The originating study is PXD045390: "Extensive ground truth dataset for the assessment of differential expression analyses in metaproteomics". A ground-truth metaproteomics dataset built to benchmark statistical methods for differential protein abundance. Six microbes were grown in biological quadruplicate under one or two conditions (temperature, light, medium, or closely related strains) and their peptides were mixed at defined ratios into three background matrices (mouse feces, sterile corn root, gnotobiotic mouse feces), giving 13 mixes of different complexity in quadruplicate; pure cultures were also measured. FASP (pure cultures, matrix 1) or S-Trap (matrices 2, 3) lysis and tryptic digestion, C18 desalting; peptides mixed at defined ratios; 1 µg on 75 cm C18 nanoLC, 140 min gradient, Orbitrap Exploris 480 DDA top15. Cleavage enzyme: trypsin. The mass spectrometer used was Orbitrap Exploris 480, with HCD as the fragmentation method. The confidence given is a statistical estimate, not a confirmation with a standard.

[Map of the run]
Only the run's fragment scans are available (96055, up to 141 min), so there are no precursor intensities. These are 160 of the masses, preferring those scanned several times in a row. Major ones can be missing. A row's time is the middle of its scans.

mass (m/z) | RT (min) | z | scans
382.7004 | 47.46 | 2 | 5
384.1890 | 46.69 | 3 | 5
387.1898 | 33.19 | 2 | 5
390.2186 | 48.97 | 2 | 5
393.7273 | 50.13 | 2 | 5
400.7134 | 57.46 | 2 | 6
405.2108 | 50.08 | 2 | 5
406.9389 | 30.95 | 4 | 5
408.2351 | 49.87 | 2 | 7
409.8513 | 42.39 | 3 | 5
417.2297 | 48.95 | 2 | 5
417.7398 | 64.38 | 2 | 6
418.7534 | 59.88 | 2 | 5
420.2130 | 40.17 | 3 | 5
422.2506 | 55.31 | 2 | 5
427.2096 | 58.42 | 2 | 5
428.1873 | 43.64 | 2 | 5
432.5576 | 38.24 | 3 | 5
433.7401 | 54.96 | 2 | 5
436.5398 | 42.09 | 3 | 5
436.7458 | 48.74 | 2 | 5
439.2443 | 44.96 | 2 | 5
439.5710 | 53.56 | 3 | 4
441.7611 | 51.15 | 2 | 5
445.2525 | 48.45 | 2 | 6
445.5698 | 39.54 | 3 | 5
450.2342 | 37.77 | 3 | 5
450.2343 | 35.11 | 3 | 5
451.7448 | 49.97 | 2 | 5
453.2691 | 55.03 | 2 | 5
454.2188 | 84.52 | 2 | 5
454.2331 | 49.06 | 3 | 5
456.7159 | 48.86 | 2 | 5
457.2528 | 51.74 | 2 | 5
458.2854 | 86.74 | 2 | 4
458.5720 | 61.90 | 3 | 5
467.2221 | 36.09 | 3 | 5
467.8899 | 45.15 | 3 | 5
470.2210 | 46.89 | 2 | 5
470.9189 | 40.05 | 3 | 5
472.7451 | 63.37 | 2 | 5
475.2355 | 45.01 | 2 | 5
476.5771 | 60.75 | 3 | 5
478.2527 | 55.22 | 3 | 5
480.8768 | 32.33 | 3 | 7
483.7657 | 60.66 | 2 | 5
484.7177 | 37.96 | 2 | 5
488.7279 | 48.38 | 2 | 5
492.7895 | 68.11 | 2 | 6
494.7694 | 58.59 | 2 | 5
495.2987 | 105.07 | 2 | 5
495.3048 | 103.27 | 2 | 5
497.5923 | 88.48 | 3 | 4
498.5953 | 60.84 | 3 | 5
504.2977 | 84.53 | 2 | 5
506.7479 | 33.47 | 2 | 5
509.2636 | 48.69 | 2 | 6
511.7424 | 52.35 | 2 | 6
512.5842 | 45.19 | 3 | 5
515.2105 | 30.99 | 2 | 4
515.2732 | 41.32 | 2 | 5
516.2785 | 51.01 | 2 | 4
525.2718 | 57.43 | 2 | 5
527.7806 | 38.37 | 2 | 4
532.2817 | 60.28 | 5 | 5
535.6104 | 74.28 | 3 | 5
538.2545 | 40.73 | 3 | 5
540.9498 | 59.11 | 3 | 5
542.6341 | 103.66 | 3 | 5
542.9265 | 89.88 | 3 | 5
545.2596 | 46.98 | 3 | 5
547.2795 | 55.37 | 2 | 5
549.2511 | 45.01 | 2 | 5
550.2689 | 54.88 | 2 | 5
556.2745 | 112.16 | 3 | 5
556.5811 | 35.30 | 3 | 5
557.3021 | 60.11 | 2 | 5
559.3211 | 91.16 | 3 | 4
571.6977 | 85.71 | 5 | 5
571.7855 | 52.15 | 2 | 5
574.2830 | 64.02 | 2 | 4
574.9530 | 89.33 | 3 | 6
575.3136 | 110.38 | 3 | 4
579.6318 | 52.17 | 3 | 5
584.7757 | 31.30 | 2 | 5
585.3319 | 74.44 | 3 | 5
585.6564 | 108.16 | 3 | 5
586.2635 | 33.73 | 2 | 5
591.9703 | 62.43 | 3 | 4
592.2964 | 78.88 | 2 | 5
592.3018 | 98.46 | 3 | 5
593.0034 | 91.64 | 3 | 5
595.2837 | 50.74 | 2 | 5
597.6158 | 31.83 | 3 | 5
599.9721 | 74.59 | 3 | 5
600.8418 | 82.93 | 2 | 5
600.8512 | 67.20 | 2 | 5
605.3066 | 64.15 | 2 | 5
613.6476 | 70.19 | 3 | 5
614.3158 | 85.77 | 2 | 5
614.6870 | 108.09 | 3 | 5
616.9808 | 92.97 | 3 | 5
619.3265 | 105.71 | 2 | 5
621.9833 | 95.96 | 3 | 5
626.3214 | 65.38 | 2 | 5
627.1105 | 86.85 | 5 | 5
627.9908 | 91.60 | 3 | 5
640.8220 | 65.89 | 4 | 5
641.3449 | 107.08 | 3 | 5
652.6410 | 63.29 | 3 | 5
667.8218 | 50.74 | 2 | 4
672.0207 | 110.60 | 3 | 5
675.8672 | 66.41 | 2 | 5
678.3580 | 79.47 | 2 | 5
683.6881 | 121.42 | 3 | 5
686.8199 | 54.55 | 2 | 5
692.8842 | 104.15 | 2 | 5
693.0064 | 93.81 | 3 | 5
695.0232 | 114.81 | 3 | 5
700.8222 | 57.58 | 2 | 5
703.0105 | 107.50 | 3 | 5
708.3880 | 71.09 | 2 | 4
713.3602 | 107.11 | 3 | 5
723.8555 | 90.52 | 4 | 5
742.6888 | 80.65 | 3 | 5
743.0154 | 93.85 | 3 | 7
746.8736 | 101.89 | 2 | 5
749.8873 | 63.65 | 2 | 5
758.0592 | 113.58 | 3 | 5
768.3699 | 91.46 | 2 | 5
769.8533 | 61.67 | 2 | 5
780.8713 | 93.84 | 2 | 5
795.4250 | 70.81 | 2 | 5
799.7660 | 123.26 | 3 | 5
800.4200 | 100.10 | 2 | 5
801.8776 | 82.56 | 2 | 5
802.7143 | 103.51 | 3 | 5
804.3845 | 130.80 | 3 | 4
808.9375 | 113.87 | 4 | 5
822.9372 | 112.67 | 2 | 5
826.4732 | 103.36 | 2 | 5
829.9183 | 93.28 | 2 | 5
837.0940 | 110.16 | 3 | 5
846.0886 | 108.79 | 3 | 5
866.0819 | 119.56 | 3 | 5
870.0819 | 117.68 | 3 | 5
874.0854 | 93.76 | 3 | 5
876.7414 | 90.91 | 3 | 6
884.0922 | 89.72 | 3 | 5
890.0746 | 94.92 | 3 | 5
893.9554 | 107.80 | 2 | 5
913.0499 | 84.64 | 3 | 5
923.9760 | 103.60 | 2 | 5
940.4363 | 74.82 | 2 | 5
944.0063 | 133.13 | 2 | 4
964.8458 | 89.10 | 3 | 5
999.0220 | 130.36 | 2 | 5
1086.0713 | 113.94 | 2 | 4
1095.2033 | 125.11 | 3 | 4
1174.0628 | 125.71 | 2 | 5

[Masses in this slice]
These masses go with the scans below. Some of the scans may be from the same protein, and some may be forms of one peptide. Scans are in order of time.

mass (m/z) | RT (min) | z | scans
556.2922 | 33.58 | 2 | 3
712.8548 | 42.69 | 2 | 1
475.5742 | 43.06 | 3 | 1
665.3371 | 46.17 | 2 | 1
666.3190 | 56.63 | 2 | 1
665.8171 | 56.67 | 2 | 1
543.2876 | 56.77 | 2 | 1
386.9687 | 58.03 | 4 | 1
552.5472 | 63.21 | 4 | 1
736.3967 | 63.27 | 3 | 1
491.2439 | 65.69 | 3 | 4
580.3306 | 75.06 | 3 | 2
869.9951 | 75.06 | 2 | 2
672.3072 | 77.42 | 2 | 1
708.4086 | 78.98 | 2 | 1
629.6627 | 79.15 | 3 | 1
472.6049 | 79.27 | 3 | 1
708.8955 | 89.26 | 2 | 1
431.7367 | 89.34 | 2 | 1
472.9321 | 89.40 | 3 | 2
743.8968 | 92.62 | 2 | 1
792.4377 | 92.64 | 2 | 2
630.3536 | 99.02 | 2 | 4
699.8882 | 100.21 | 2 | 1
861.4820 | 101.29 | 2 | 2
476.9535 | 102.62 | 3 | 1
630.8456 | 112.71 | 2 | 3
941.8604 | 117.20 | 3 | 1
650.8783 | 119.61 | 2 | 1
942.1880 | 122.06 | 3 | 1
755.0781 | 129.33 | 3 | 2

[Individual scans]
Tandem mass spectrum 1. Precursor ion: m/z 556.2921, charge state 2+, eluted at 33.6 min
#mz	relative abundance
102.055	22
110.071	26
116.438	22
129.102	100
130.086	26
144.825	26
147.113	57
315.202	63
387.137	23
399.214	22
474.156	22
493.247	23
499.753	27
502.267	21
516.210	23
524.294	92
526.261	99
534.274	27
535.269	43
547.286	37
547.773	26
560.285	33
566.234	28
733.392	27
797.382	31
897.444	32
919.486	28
Assignment: no reliable match

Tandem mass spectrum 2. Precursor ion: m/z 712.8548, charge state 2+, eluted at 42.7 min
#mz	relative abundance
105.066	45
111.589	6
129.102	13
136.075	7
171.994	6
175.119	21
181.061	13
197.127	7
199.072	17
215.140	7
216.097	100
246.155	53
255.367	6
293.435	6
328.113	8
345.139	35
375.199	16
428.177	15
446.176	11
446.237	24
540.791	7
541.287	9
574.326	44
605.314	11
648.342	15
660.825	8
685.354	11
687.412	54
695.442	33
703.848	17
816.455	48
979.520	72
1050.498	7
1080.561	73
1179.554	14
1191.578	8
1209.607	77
Assignment: SQETYELKAEAR
Reliability: almost certain, 99%
Labelled peaks:
- b2, 216.097
- y10, 1209.607
- y9, 1080.561
- y8, 979.520
- y6, 687.412
- y2, 246.155
- y7, 816.455
- y5, 574.326
- b3, 345.139
- y4, 446.237
- y1, 175.119
- b2-NH3, 199.072
- precursor-H2O 2+, 703.848
- y3, 375.199
- b4-H2O, 428.177
- b10, 1179.554
- y10 2+, 605.314
- y11-NH3 2+, 660.825
- b3-NH3, 328.113
- y9 2+, 540.791
- b9, 1050.498
- Imm-Y, 136.075

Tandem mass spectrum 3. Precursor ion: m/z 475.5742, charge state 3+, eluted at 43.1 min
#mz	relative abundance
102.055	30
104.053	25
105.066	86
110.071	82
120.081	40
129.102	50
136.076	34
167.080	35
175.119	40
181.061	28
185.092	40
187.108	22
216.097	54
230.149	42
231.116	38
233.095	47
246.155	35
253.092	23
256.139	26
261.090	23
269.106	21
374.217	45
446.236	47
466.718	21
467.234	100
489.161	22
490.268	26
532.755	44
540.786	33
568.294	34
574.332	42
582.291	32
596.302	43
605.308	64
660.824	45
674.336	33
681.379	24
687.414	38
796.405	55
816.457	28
Same neutral mass as scan 2, in a different charge state and at about the same time. Shared peaks include scan 2's y1, y2, y4, y5, y6, y7, y9 2+ and y10 2+.
Assignment: SQETYELKAEAR
Reliability: almost certain, 99%
Labelled peaks:
- y10 2+, 605.308
- b2, 216.097
- y4, 446.236
- y11-NH3 2+, 660.824
- y10-H2O 2+, 596.302
- y5, 574.332
- y1, 175.119
- y6, 687.414
- y2, 246.155
- Imm-Y, 136.076
- y9 2+, 540.786
- Imm-E, 102.055
- y7, 816.457
- y8 2+, 490.268

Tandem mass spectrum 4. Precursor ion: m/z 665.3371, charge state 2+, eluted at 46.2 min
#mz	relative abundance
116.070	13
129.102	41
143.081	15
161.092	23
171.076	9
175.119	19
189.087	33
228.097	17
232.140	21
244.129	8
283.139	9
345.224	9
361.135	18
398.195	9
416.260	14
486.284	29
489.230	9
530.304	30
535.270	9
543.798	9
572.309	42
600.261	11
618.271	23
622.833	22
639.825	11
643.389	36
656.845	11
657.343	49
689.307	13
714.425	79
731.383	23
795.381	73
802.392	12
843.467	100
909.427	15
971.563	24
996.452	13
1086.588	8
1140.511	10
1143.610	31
Assignment: TPESETAAVTPAR
Reliability: about even, 60%
Could also be: NQHM[Oxidation]VSSLALGR as its M+1 isotope (less likely, 20%)
Another sequence also explains some of the peaks.
Labelled peaks (best match):
- y1, 175.119
Likely also present: STGSSNPYNM[Oxidation]VR, 2+, precursor 664.80. Ions: b2 189.087, y6 795.381, y7 909.427, y8 996.452, y10 1140.511

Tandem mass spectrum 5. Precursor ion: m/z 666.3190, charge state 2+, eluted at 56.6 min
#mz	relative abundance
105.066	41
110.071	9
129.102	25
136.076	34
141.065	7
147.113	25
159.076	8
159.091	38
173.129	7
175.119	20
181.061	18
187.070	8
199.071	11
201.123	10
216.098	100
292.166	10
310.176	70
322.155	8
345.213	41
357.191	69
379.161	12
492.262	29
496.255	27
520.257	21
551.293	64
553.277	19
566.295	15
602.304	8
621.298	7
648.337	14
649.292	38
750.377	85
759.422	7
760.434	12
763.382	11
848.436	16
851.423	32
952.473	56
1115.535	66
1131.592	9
Assignment: SQYTTPSEYVR as its M+1 isotope
Reliability: almost certain, 99%
Labelled peaks:
- b2, 216.098
- y6, 750.377
- y9, 1115.535
- y8, 952.473
- Imm-Y, 136.076
- y7, 851.423
- y1, 175.119
- y4, 566.295
- b3, 379.161
- b2-NH3, 199.071

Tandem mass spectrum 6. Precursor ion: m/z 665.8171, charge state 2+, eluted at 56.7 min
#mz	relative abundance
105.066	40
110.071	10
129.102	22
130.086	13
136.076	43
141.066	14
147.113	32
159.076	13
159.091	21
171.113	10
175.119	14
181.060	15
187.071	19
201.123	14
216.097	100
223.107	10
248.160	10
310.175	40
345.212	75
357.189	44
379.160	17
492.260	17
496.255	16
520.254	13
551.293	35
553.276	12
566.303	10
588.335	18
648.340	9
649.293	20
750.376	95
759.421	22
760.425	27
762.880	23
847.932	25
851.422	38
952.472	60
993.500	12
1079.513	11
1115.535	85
Assignment: SQYTTPSEYVR
Reliability: almost certain, 99%
Labelled peaks:
- b2, 216.097
- y6, 750.376
- y9, 1115.535
- y8, 952.472
- Imm-Y, 136.076
- y7, 851.422
- b3, 379.160
- y1, 175.119

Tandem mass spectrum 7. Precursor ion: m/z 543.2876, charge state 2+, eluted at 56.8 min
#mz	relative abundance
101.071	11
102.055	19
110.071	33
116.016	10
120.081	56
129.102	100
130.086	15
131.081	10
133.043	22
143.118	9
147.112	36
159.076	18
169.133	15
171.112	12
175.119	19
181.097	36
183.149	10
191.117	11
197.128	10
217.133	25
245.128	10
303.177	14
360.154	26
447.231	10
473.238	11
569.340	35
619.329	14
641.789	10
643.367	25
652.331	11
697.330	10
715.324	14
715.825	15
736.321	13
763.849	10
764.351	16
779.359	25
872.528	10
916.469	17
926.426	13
Assignment: VEMLHTVEK
Reliability: less likely, 35%
Labelled peaks:
- y1-H2O, 129.102
- y1, 147.112
- Imm-H, 110.071
- b3, 360.154
- Imm-E, 102.055
- y1-NH3, 130.086
- b4, 473.238

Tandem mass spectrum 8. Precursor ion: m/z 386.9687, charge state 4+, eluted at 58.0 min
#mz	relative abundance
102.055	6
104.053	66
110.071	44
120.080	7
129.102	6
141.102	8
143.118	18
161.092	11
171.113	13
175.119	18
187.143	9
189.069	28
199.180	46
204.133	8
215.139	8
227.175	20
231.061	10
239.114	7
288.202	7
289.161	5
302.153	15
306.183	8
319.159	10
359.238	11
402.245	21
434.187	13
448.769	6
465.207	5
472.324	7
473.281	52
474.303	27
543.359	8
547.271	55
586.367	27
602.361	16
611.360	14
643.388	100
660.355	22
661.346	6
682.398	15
Assignment: APTHELTIAHSVLR
Reliability: highly likely, 90%
Labelled peaks:
- Imm-H, 110.071
- y4, 474.303
- y1, 175.119
- y6, 682.398
- y5, 611.360
- a2, 141.102
- y5 2+, 306.183
- y2, 288.202
- Imm-E, 102.055
- y8 2+, 448.769
Likely also present: MGLALNR, 2+, precursor 387.72. Ions: b2 189.069, y2 289.161, b3 302.153, y3 402.245, y4 473.281, y5 586.367, y6 643.388

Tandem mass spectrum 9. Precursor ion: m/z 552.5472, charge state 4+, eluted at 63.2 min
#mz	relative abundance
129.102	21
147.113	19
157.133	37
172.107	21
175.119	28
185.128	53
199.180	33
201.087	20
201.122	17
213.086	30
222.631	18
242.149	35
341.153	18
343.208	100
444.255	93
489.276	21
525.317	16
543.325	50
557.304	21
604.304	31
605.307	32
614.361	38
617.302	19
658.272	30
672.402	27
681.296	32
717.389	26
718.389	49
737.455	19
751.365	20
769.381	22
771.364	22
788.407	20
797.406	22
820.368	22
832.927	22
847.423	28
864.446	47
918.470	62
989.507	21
Assignment: LLDIHTGKTPESETAAVTPAR
Reliability: highly likely, 90%
Labelled peaks:
- y3, 343.208
- y4, 444.255
- y5, 543.325
- y6, 614.361
- internal AAV, 242.149
- a2, 199.180
- y1, 175.119
- b16 2+, 832.927
- b15 2+, 797.406
- y3 2+, 172.107
- b15-H2O 2+, 788.407
- y4 2+, 222.631
- y5-H2O, 525.317

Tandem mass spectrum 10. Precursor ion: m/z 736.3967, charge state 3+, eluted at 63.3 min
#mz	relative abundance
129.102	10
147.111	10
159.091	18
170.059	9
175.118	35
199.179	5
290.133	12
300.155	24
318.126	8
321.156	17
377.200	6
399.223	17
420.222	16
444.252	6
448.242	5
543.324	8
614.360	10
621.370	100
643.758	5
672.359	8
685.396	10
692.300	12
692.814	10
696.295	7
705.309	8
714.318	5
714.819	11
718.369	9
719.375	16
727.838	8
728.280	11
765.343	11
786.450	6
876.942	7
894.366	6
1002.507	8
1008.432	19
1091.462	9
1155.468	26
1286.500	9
Same neutral mass as scan 9, at another charge and at about the same time. Recurring here: scan 9's y1, y4, y5 and y6.
Assignment: LLDIHTGKTPESETAAVTPAR
Reliability: highly likely, 90%
Labelled peaks:
- y1, 175.118
- y6, 614.360
- y7, 685.396
- y5, 543.324
- y10, 1002.507
- y17 2+, 876.942
- y8, 786.450
- y4, 444.252
- a2, 199.179

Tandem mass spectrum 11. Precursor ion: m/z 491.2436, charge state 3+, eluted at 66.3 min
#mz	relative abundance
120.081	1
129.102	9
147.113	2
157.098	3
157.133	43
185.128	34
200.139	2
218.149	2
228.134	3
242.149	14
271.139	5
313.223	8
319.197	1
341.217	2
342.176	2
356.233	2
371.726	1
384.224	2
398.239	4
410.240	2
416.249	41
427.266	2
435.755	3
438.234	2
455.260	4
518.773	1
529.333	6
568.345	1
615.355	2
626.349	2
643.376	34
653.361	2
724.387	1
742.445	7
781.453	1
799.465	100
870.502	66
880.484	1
Assignment: [Acetyl]-M[Oxidation]RVSC[Carbamidomethyl]HNIPTAK
Reliability: almost certain, 98%
Labelled peaks:
- y4, 416.249
- y6, 643.376
- y1-H2O, 129.102
- y5, 529.333
- y4-H2O, 398.239
- y1, 147.113
- y2-H2O, 200.139
- y2, 218.149
- y6-NH3, 626.349
- y3, 319.197

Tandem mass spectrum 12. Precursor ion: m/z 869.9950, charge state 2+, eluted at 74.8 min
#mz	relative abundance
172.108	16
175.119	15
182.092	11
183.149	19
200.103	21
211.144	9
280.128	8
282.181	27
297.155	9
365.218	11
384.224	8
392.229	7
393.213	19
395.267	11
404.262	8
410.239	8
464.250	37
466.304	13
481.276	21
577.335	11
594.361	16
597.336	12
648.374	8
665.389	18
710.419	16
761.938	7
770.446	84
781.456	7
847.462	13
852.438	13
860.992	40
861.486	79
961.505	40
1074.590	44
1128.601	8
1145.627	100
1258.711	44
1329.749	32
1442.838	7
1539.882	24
Assignment: QAPIAIALNTNEVTKR
Reliability: almost certain, 99%
Labelled peaks:
- y10, 1145.627
- y14 2+, 770.446
- precursor-NH3 2+, 861.486
- y9, 1074.590
- y11, 1258.711
- precursor-H2O 2+, 860.992
- y8, 961.505
- b5-NH3, 464.250
- y12, 1329.749
- internal API, 282.181
- y14, 1539.882
- b5, 481.276
- b2, 200.103
- internal PI-CO, 183.149
- b4-NH3, 393.213
- b6, 594.361
- a2, 172.108
- y1, 175.119
- y7, 847.462
- internal PIAIA, 466.304
- internal PIAI, 395.267
- b2-H2O, 182.092
- b6-NH3, 577.335
- b3, 297.155
- internal PI, 211.144
- y3, 404.262
- b7-NH3, 648.374
- b3-NH3, 280.128
- b4, 410.239
- y10-NH3, 1128.601
- b4-H2O, 392.229
- y14-NH3 2+, 761.938
- y13, 1442.838

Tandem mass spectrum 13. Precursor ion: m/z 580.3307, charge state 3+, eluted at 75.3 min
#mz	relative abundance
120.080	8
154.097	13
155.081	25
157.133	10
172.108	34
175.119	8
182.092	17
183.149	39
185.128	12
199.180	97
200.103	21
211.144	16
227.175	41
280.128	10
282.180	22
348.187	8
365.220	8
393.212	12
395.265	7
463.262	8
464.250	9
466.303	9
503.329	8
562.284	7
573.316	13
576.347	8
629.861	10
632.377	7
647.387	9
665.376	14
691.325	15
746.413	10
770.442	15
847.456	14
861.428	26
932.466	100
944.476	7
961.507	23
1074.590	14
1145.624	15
The same neutral mass as scan 12, in a different charge state and at about the same time. Recurring here: scan 12's b2, y1, y7, y8, y9, y10 and y14 2+.
Assignment: QAPIAIALNTNEVTKR
Reliability: almost certain, 99%
Labelled peaks:
- a2, 172.108
- y8, 961.507
- internal API, 282.180
- b2, 200.103
- b2-H2O, 182.092
- y10, 1145.624
- y14 2+, 770.442
- y12 2+, 665.376
- y9, 1074.590
- y7, 847.456
- y10 2+, 573.316
- b4-NH3, 393.212
- y6, 746.413
- y11 2+, 629.861
- b3-NH3, 280.128
- b7-H2O, 647.387
- b5-NH3, 464.250
- internal PIAIA, 466.303
- y1, 175.119
- b5-H2O, 463.262
- y4, 503.329
- b6-H2O, 576.347
- y5, 632.377
- y8-NH3, 944.476
- internal PIAI, 395.265
Likely also present: LIAGLEDVSGGK, 2+, precursor 579.82. Ions: b2 227.175, y4 348.187, y6 562.284, y7 691.325, y9 861.428, y10 932.466

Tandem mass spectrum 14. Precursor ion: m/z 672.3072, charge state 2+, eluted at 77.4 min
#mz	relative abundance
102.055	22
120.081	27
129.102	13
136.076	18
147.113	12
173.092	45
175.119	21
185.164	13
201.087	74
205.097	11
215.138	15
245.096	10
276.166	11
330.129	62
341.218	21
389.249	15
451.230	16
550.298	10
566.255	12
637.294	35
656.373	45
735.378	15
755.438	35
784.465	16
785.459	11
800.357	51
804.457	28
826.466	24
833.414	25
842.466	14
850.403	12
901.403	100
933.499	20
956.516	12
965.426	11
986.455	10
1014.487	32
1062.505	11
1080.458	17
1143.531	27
Assignment: AEEITYADFER
Reliability: almost certain, 99%
Labelled peaks:
- y7, 901.403
- b2, 201.087
- b3, 330.129
- y6, 800.357
- a2, 173.092
- y5, 637.294
- y8, 1014.487
- Imm-F, 120.081
- y9, 1143.531
- Imm-E, 102.055
- y1, 175.119
- Imm-Y, 136.076
- y3, 451.230
- internal IT, 215.138
- y4, 566.255

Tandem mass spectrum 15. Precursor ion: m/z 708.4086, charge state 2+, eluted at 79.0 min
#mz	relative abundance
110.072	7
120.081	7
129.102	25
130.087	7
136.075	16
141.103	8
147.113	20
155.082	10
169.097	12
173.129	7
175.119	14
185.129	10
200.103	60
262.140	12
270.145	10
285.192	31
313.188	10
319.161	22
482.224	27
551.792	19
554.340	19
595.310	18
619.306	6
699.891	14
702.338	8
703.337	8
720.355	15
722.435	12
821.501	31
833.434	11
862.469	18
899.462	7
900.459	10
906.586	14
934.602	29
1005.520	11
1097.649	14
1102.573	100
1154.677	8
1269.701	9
Assignment: RNGLIPAVIYGDK
Reliability: highly likely, 90%
Labelled peaks:
- b8, 821.501
- y4, 482.224
- y1-H2O, 129.102
- y3, 319.161
- y1, 147.113
- b5, 554.340
- y8, 862.469
- y5, 595.310
- Imm-Y, 136.075
- b10, 1097.649
- precursor-NH3 2+, 699.891
- b7, 722.435
- y2, 262.140
- b12, 1269.701
- b11, 1154.677
- y1-NH3, 130.087
Likely also present: AGALPATLTSVEER, 2+, precursor 707.88. Ions: y1 175.119, b3 200.103, b4 313.188, y5 619.306, y6 720.355, y7 833.434, y9 1005.520, y10 1102.573

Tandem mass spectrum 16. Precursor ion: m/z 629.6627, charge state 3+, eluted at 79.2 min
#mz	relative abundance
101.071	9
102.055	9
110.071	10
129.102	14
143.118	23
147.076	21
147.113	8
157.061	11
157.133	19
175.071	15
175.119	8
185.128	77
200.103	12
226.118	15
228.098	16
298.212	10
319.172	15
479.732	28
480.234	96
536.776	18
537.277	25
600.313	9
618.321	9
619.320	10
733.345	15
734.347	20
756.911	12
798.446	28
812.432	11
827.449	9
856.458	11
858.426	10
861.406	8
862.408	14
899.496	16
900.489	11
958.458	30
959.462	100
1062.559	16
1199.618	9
Assignment: SSAQITVHYTPENLIGR as its M+1 isotope
Reliability: highly likely, 90%
Labelled peaks:
- y7, 798.446
- a2, 147.076
- y8, 899.496
- y9, 1062.559
- b3-H2O, 228.098
- b2, 175.071
- y13 2+, 756.911
- y15 2+, 856.458
- b2-H2O, 157.061
- y14-NH3 2+, 812.432
- Imm-H, 110.071
- y10, 1199.618
- y10 2+, 600.313
- Imm-Q, 101.071
- Imm-E, 102.055
- y1, 175.119

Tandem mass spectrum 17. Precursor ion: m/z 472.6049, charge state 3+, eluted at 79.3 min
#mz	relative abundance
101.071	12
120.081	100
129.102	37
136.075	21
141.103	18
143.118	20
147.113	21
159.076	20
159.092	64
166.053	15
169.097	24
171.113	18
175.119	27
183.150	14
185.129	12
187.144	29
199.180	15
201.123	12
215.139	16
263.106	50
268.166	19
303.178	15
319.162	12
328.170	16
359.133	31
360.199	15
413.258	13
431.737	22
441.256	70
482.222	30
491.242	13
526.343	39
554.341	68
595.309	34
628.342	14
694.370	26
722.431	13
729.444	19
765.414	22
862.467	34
The same neutral mass as scan 15, at another charge and at about the same time. Shared peaks include that scan's b5, b7, y1, y3, y4, y5 and y8.
Assignment: RNGLIPAVIYGDK
Reliability: almost certain, 99%
Labelled peaks:
- b4, 441.256
- b5, 554.341
- a5, 526.343
- y1-H2O, 129.102
- y8, 862.467
- y5, 595.309
- y4, 482.222
- y6, 694.370
- y8 2+, 431.737
- y7, 765.414
- Imm-Y, 136.075
- y1, 147.113
- internal PAV, 268.166
- b3, 328.170
- b7, 722.431
- y3, 319.162

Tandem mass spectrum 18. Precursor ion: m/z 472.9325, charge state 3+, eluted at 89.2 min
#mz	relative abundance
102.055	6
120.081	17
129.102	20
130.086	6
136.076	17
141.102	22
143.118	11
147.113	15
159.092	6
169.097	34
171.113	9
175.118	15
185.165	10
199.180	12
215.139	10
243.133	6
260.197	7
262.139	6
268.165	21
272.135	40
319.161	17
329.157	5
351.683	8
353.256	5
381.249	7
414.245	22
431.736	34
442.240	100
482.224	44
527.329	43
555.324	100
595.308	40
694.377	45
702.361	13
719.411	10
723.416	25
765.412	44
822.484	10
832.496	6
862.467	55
Against scan 15, this peptide measures about 0.97 Da heavier. The peaks in common include scan 15's y1, y2, y3, y4, y5 and y8. Shifted by that mass: scan 15's b5 to 555.324, b7 to 723.416, b8 to 822.484.
Assignment: RN[Deamidated]GLIPAVIYGDK
Reliability: almost certain, 99%
Labelled peaks:
- b5, 555.324
- b4, 442.240
- y8, 862.467
- y6, 694.377
- y4, 482.224
- y7, 765.412
- a5, 527.329
- b2, 272.135
- y5, 595.308
- y8 2+, 431.736
- internal PA, 169.097
- b7, 723.416
- a4, 414.245
- internal PA-CO, 141.102
- internal PAV, 268.165
- y1-H2O, 129.102
- y3, 319.161
- Imm-Y, 136.076
- y1, 147.113
- internal GL-CO, 143.118
- b8, 822.484
- internal GL, 171.113
- internal GLIP, 381.249
- y2, 262.139
- y1-NH3, 130.086
- b3, 329.157

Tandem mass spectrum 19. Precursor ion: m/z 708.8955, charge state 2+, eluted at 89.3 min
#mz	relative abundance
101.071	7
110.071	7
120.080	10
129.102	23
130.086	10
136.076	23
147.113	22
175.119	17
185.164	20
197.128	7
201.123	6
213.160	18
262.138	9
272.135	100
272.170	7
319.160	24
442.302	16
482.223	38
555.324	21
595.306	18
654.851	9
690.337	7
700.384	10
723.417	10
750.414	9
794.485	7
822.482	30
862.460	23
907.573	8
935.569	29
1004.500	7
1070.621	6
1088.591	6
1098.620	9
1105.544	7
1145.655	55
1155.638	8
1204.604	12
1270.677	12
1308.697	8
The same neutral mass as scan 18, at another charge and at about the same time. The peaks in common include that scan's b7, b8, y1, y2, y3, y4, y5 and y8.
Assignment: RN[Deamidated]GLIPAVIYGDK
Reliability: highly likely, 90%
Labelled peaks:
- b2, 272.135
- y11, 1145.655
- y4, 482.223
- b8, 822.482
- b9, 935.569
- y3, 319.160
- y1-H2O, 129.102
- Imm-Y, 136.076
- y8, 862.460
- y1, 147.113
- b5, 555.324
- internal VI-CO, 185.164
- internal VI, 213.160
- y5, 595.306
- b12, 1270.677
- y1-NH3, 130.086
- b7, 723.417
- precursor-NH3 2+, 700.384
- b10, 1098.620
- y2, 262.138
- b11, 1155.638
- a9, 907.573
- a8, 794.485
- y10-H2O, 1070.621

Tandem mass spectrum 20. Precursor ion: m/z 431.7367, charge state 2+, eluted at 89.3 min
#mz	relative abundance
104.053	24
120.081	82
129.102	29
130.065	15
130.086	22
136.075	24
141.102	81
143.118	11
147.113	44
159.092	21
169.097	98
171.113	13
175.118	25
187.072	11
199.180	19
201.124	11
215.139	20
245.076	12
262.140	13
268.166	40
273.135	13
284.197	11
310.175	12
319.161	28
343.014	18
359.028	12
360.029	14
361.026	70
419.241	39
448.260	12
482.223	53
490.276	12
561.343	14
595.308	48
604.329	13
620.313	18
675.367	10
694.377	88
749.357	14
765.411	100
Against scan 17, the neutral mass is about 553.33 Da lighter. The peaks in common include scan 17's y1, y3, y4, y5, y6 and y7. Shifted by that mass: that scan's b7 to 169.097 (b2 here).
Assignment: PAVIYGDK
Reliability: almost certain, 99%
Labelled peaks:
- y7, 765.411
- b2, 169.097
- y6, 694.377
- a2, 141.102
- y4, 482.223
- y5, 595.308
- y1, 147.113
- b3, 268.166
- y1-H2O, 129.102
- y3, 319.161
- Imm-Y, 136.075
- y1-NH3, 130.086
- y2, 262.140
- internal AV, 171.113
- internal AV-CO, 143.118
- internal AVI, 284.197

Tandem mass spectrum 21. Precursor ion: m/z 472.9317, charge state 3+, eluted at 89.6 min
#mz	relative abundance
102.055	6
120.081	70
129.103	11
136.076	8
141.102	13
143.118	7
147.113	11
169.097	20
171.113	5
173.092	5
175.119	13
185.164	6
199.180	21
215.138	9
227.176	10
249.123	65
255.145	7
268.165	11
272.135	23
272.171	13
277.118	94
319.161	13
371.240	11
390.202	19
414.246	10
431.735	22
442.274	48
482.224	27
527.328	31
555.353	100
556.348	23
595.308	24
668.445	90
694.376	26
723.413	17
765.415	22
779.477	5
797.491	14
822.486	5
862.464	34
The same precursor as scan 18 and at about the same time. Recurring here: that scan's y1, y3, y4, y5, y6, y7, y8 and y8 2+.
Assignment: RN[Deamidated]GLIPAVIYGDK
Reliability: almost certain, 98%
Labelled peaks:
- y8, 862.464
- y4, 482.224
- y6, 694.376
- y5, 595.308
- b2, 272.135
- y8 2+, 431.735
- y7, 765.415
- b7, 723.413
- y3, 319.161
- internal PAV, 268.165
- y1-H2O, 129.103
- y1, 147.113
- Imm-Y, 136.076
- b8, 822.486

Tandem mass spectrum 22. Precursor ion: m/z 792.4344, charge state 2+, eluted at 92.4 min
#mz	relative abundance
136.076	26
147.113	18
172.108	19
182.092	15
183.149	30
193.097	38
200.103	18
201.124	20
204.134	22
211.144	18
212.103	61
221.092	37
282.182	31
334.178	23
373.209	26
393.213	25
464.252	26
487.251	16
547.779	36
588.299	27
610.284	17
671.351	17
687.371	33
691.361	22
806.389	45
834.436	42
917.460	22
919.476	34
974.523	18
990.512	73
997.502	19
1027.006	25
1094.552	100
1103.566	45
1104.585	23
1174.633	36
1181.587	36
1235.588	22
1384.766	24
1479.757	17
Against scan 13, the neutral mass is about 155.12 Da lighter. The peaks in common include that scan's b2. Shifted by that mass: scan 13's y8 to 806.389 (y7 here), y9 to 919.476 (y8 here), y10 to 990.512 (y9 here).
Assignment: QAPIAIALN[Deamidated]TNEVTK
Reliability: highly likely, 95%
Labelled peaks:
- y9, 990.512
- y7, 806.389
- y11, 1174.633
- y8, 919.476
- internal API, 282.182
- b5-NH3, 464.252
- b4-NH3, 393.213
- y13, 1384.766
- y6, 691.361
- a2, 172.108
- b2, 200.103
- y1, 147.113
- y9-NH3 2+, 487.251
- b2-H2O, 182.092

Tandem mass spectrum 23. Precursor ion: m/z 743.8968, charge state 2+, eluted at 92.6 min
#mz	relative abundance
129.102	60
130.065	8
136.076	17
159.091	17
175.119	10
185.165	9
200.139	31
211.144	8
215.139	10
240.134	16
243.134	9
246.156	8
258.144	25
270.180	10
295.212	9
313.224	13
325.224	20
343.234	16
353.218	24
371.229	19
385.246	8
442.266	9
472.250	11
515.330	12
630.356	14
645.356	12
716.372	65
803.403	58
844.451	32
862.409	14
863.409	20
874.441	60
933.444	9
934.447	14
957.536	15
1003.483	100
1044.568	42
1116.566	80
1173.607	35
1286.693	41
Assignment: VGTIIEASPFPEAR
Reliability: almost certain, 99%
Labelled peaks:
- y9, 1003.483
- y10, 1116.566
- y6, 716.372
- y8, 874.441
- a2, 129.102
- y7, 803.403
- b3, 258.144
- b4-H2O, 353.218
- b4, 371.229
- a4, 343.234
- b3-H2O, 240.134
- y4, 472.250
- internal TI, 215.139
- y1, 175.119
- internal IE, 243.134
- y2, 246.156
- internal GTII, 385.246
Likely also present: AKLESLVDDLVQR, 2+, precursor 743.42. Ions: b2 200.139, b3 313.224, b4 442.266, y4 515.330, y5 630.356, y7 844.451, y8 957.536, y9 1044.568, y10 1173.607, y11 1286.693

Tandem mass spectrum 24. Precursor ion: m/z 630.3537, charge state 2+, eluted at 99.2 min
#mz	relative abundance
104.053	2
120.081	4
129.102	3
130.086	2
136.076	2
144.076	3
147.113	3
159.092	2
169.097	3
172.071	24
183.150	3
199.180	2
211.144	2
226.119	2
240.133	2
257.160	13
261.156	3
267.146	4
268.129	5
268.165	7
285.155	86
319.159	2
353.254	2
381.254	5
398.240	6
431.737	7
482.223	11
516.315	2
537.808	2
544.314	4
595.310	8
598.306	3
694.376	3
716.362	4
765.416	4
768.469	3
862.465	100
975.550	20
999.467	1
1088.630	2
Compared with scan 17, the neutral mass is about 156.10 Da lighter. Recurring here: scan 17's y1, y3, y4, y5, y6, y7, y8 and y8 2+. Shifted by that mass: that scan's b3 to 172.071 (b2 here), b4 to 285.155 (b3 here), b5 to 398.240 (b4 here).
Assignment: NGLIPAVIYGDK
Reliability: almost certain, 99%
Labelled peaks:
- y8, 862.465
- b3, 285.155
- b2, 172.071
- y9, 975.550
- a3, 257.160
- y4, 482.223
- y5, 595.310
- internal PAV, 268.165
- y8 2+, 431.737
- b4, 398.240
- b3-NH3, 268.129
- y7, 765.416
- b3-H2O, 267.146
- internal PAVIY, 544.314
- y1-H2O, 129.102
- internal PA, 169.097
- a2, 144.076
- internal IP-CO, 183.150
- y6, 694.376
- y1, 147.113
- y3, 319.159
- Imm-Y, 136.076
- y10, 1088.630
- internal IP, 211.144
- y1-NH3, 130.086

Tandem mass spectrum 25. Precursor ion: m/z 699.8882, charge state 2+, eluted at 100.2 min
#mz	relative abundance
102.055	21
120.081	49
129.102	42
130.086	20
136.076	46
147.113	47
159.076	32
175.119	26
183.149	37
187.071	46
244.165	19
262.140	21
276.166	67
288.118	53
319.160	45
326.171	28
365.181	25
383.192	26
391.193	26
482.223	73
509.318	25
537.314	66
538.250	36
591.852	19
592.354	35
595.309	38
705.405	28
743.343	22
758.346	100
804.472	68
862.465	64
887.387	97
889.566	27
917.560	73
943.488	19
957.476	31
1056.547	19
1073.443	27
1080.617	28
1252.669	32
Compared with scan 17, this peptide measures about 17.03 Da lighter. The peaks in common include scan 17's y1, y3, y4, y5 and y8. Moved by the same mass: that scan's b5 to 537.314, b7 to 705.405.
Assignment: RN[Ammonia-loss]GLIPAVIYGDK
Reliability: more likely than not, 70%
Labelled peaks:
- y4, 482.223
- b9, 917.560
- b8, 804.472
- b5, 537.314
- y8, 862.465
- y1, 147.113
- Imm-Y, 136.076
- y3, 319.160
- y1-H2O, 129.102
- y5, 595.309
- b12, 1252.669
- b7, 705.405
- b10, 1080.617
- a9, 889.566
- a5, 509.318
- y2, 262.140
- y1-NH3, 130.086

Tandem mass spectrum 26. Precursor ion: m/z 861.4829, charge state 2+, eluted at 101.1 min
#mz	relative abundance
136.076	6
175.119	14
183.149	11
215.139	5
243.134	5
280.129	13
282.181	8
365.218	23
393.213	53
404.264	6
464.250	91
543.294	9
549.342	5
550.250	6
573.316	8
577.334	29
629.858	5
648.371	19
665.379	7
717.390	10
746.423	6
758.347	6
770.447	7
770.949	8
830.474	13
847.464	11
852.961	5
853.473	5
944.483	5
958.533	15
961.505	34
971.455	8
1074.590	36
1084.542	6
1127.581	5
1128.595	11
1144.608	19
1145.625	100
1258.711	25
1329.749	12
Compared with scan 13, this peptide measures about 17.02 Da lighter. Recurring here: that scan's y7, y8, y9, y10, y10 2+, y11 2+, y12 2+ and y14 2+.
Assignment: [Gln->pyro-Glu]-QAPIAIALNTNEVTKR
Reliability: almost certain, 99%
Labelled peaks:
- y10, 1145.625
- b5, 464.250
- b4, 393.213
- y9, 1074.590
- y8, 961.505
- b6, 577.334
- y11, 1258.711
- a4, 365.218
- b7, 648.371
- b10-H2O, 958.533
- y1, 175.119
- b3, 280.129
- y12, 1329.749
- y10-NH3, 1128.595
- y7, 847.464
- y14 2+ isotope, 770.949
- internal API, 282.181
- y10 2+, 573.316
- y12 2+, 665.379
- y14 2+, 770.447
- y3, 404.264
- y11 2+, 629.858
- a6, 549.342
- precursor-NH3 2+, 852.961
- y8-NH3, 944.483

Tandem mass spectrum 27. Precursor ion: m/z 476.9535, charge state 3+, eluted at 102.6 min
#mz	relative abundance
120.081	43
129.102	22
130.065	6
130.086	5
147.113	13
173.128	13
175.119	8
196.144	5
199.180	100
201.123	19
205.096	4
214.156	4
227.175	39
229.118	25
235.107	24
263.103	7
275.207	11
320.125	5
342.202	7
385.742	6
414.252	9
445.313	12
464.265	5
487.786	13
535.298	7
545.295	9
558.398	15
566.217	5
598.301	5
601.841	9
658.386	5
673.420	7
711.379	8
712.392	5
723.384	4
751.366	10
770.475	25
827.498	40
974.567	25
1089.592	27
Assignment: LLIDFGPDIGIKK
Reliability: almost certain, 99%
Labelled peaks:
- a2, 199.180
- Imm-F, 120.081
- y8, 827.498
- b2, 227.175
- y10, 1089.592
- y7, 770.475
- y9, 974.567
- internal ID, 229.118
- internal DF-CO, 235.107
- y1-H2O, 129.102
- internal ID-CO, 201.123
- y5, 558.398
- y1, 147.113
- y9 2+, 487.786
- y4, 445.313
- y2, 275.207
- y10 2+, 545.295
- y11 2+, 601.841
- y8 2+, 414.252
- y6, 673.420
- internal DF, 263.103
- internal LID, 342.202
- y7 2+, 385.742
- y1-NH3, 130.086
- y12 2+, 658.386
- internal DFG, 320.125
- internal FG, 205.096

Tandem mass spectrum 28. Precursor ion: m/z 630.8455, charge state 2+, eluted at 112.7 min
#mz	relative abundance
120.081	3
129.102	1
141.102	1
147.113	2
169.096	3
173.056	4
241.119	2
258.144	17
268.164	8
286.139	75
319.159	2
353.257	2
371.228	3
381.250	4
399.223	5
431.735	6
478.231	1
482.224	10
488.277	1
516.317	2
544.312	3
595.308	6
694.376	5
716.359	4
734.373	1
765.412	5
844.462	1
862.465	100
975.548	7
Compared with scan 24, the neutral mass is about 0.98 Da heavier. Recurring here: that scan's y3, y4, y5, y6, y7, y8, y8 2+ and y9. Moved by the same mass: that scan's b2 to 173.056, b3 to 286.139, b4 to 399.223.
Assignment: N[Deamidated]GLIPAVIYGDK
Reliability: almost certain, 98%
Labelled peaks:
- y8, 862.465
- b3, 286.139
- a3, 258.144
- y4, 482.224
- internal PAV, 268.164
- y9, 975.548
- y5, 595.308
- y8 2+, 431.735
- y6, 694.376
- y7, 765.412
- b4, 399.223
- internal GLIP, 381.250
- b2, 173.056
- internal PAVIY, 544.312
- internal PA, 169.096
- a4, 371.228
- y3, 319.159
- y1, 147.113
- y9 2+, 488.277
- y8-H2O, 844.462
- internal PA-CO, 141.102
- y1-H2O, 129.102

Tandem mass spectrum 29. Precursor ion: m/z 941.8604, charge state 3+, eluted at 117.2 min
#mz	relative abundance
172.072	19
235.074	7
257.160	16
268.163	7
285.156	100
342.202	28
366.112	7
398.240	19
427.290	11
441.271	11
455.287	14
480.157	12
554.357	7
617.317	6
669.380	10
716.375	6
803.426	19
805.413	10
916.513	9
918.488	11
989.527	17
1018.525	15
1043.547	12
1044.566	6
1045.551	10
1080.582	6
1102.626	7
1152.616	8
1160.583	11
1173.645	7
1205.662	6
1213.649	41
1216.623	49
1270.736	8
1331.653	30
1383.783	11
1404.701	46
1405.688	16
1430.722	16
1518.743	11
Compared with scan 24, the neutral mass is about 1563.87 Da heavier. Recurring here: scan 24's b2, b3 and b4.
Assignment: NGLIPAVIYGDKQAPIAIALNTNEVTK
Reliability: highly likely, 90%
Labelled peaks:
- b3, 285.156
- b4, 398.240
- b2, 172.072
- y9, 989.527
- a3, 257.160
- y8, 918.488
- y13, 1383.783
- y11, 1173.645
- internal PAV, 268.163
Likely also present: M[Oxidation]SMNPFDEISVEEALR, 2+, precursor 942.43. Ions: b2 235.074, b3 366.112, b4 480.157, y7 803.426, y8 916.513, y9 1045.551, y10 1160.583, y12 1404.701, y13 1518.743

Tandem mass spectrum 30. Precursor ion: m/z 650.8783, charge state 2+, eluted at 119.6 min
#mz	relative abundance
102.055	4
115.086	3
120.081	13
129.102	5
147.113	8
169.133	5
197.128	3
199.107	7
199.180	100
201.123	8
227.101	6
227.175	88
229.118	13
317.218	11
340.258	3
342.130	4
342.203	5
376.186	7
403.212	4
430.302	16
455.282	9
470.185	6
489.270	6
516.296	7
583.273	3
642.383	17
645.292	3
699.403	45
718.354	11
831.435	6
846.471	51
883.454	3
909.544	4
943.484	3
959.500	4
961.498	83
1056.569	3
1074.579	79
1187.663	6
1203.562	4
Compared with scan 27, this peptide measures about 128.10 Da lighter. Shared peaks include that scan's b2 and y1. Shifted by that mass: that scan's y4 to 317.218 (y3 here), y5 to 430.302 (y4 here), y7 to 642.383 (y6 here), y8 to 699.403 (y7 here), y9 to 846.471 (y8 here).
Assignment: LLIDFGPDIGIK
Reliability: almost certain, 99%
Labelled peaks:
- a2, 199.180
- b2, 227.175
- y9, 961.498
- y10, 1074.579
- y8, 846.471
- y7, 699.403
- y6, 642.383
- y4, 430.302
- internal ID, 229.118
- Imm-F, 120.081
- y3, 317.218
- b4, 455.282
- internal ID-CO, 201.123
- y1, 147.113
- internal IDF, 376.186
- internal LIDF, 489.270
- y11, 1187.663
- internal LID, 342.203
- y1-H2O, 129.102
- b3, 340.258
- y9-H2O, 943.484
- y10-H2O, 1056.569

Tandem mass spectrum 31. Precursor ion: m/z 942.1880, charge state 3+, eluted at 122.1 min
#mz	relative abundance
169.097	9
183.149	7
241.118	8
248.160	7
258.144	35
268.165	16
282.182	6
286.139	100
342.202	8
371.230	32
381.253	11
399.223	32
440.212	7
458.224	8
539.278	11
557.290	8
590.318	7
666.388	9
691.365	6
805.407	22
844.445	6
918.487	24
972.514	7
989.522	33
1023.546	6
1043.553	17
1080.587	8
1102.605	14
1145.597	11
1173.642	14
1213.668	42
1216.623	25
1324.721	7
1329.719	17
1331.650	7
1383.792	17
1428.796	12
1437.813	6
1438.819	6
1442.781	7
Relative to scan 29, this peptide measures about 0.98 Da heavier. Recurring here: that scan's y8, y9, y11 and y13. Shifted by that mass: scan 29's b3 to 286.139, b4 to 399.223.
Assignment: N[Deamidated]GLIPAVIYGDKQAPIAIALNTNEVTK
Reliability: highly likely, 95%
Labelled peaks:
- b3, 286.139
- y23 2+, 1213.668
- a3, 258.144
- y9, 989.522
- a4, 371.230
- b4, 399.223
- y8, 918.487
- y7, 805.407
- y13, 1383.792
- internal PAV, 268.165
- y10, 1102.605
- y11, 1173.642
- b7, 666.388
- internal PA, 169.097
- y5, 590.318
- y9-NH3, 972.514
- y2, 248.160
- y19 2+, 1023.546
- y6, 691.365
- y14-NH3 isotope, 1438.819
- internal IPA, 282.182
- y14-NH3, 1437.813

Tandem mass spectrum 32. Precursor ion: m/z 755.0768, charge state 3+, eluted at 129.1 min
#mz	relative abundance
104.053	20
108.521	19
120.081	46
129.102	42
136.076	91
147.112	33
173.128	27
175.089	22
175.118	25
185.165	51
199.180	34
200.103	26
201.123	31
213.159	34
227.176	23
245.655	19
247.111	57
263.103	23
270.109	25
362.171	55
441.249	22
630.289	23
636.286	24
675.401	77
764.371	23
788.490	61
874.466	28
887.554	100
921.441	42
Assignment: none found

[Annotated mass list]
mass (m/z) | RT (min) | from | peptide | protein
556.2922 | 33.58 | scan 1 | unassigned | -
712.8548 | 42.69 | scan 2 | SQETYELKAEAR | rplY
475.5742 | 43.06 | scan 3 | SQETYELKAEAR | rplY
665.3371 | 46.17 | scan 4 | TPESETAAVTPAR (uncertain) | Uncharacterized protein (Q1M733), if the peptide is right
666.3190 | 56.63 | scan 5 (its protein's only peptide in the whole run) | SQYTTPSEYVR as its M+1 isotope | CopG family transcriptional regulator (Q1M520) (rests on one peptide)
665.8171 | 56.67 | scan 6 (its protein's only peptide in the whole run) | SQYTTPSEYVR | CopG family transcriptional regulator (Q1M520) (rests on one peptide)
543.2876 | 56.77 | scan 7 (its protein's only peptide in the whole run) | VEMLHTVEK (only a guess) | Tyrosine recombinase (A0A6A2IX22), if the peptide is right (rests on one peptide)
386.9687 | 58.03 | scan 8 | APTHELTIAHSVLR | Uncharacterized protein (Q1M733)
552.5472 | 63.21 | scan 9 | LLDIHTGKTPESETAAVTPAR | Uncharacterized protein (Q1M733)
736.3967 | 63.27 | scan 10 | LLDIHTGKTPESETAAVTPAR | Uncharacterized protein (Q1M733)
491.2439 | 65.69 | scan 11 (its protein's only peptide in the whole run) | [Acetyl]-M[Oxidation]RVSC[Carbamidomethyl]HNIPTAK | SRCR domain-containing protein (A0A2K3DTT7) (rests on one peptide)
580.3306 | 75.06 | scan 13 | QAPIAIALNTNEVTKR | rplY
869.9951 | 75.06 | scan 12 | QAPIAIALNTNEVTKR | rplY
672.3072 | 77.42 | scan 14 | AEEITYADFER | csaA
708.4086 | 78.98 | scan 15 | RNGLIPAVIYGDK | rplY
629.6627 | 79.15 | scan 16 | SSAQITVHYTPENLIGR as its M+1 isotope | csaA
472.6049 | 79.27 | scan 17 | RNGLIPAVIYGDK | rplY
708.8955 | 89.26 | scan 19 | RN[Deamidated]GLIPAVIYGDK | rplY
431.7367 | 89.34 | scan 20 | PAVIYGDK | rplY
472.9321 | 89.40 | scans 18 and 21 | RN[Deamidated]GLIPAVIYGDK | rplY
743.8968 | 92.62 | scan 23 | VGTIIEASPFPEAR | csaA
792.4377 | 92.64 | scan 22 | QAPIAIALN[Deamidated]TNEVTK | rplY
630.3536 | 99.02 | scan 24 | NGLIPAVIYGDK | rplY
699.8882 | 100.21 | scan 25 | RN[Ammonia-loss]GLIPAVIYGDK (uncertain) | rplY, if the peptide is right
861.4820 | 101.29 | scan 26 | [Gln->pyro-Glu]-QAPIAIALNTNEVTKR | rplY
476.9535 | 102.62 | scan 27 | LLIDFGPDIGIKK | csaA
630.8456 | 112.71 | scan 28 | N[Deamidated]GLIPAVIYGDK | rplY
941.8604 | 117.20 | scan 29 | NGLIPAVIYGDKQAPIAIALNTNEVTK | rplY
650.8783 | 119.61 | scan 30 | LLIDFGPDIGIK | csaA
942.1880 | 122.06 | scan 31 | N[Deamidated]GLIPAVIYGDKQAPIAIALNTNEVTK | rplY
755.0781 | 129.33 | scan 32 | unassigned | -

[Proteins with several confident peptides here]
- Scans 2, 3, 12, 13, 15, 17, 18, 19, 20, 21, 22, 24, 26, 28, 29 and 31: 7 peptides of Large ribosomal subunit protein bL25 (rplY, Q1MDL8, Rhizobium johnstonii). These scans cover residues 2-13 and 26-54 of its 202 residues. Scan 25 may belong here too.
- Scans 8, 9 and 10: 2 peptides of Uncharacterized protein (pRL110004, Q1M733, Rhizobium johnstonii). These scans cover residues 76-89 and 162-182 of its 377 residues. Scan 4 may belong here too.
- Scans 14, 16, 23, 27 and 30: 5 peptides of Chaperone protein (csaA, Q1MDN0, Rhizobium johnstonii). These scans cover residues 2-12, 17-30 and 36-65 of its 113 residues.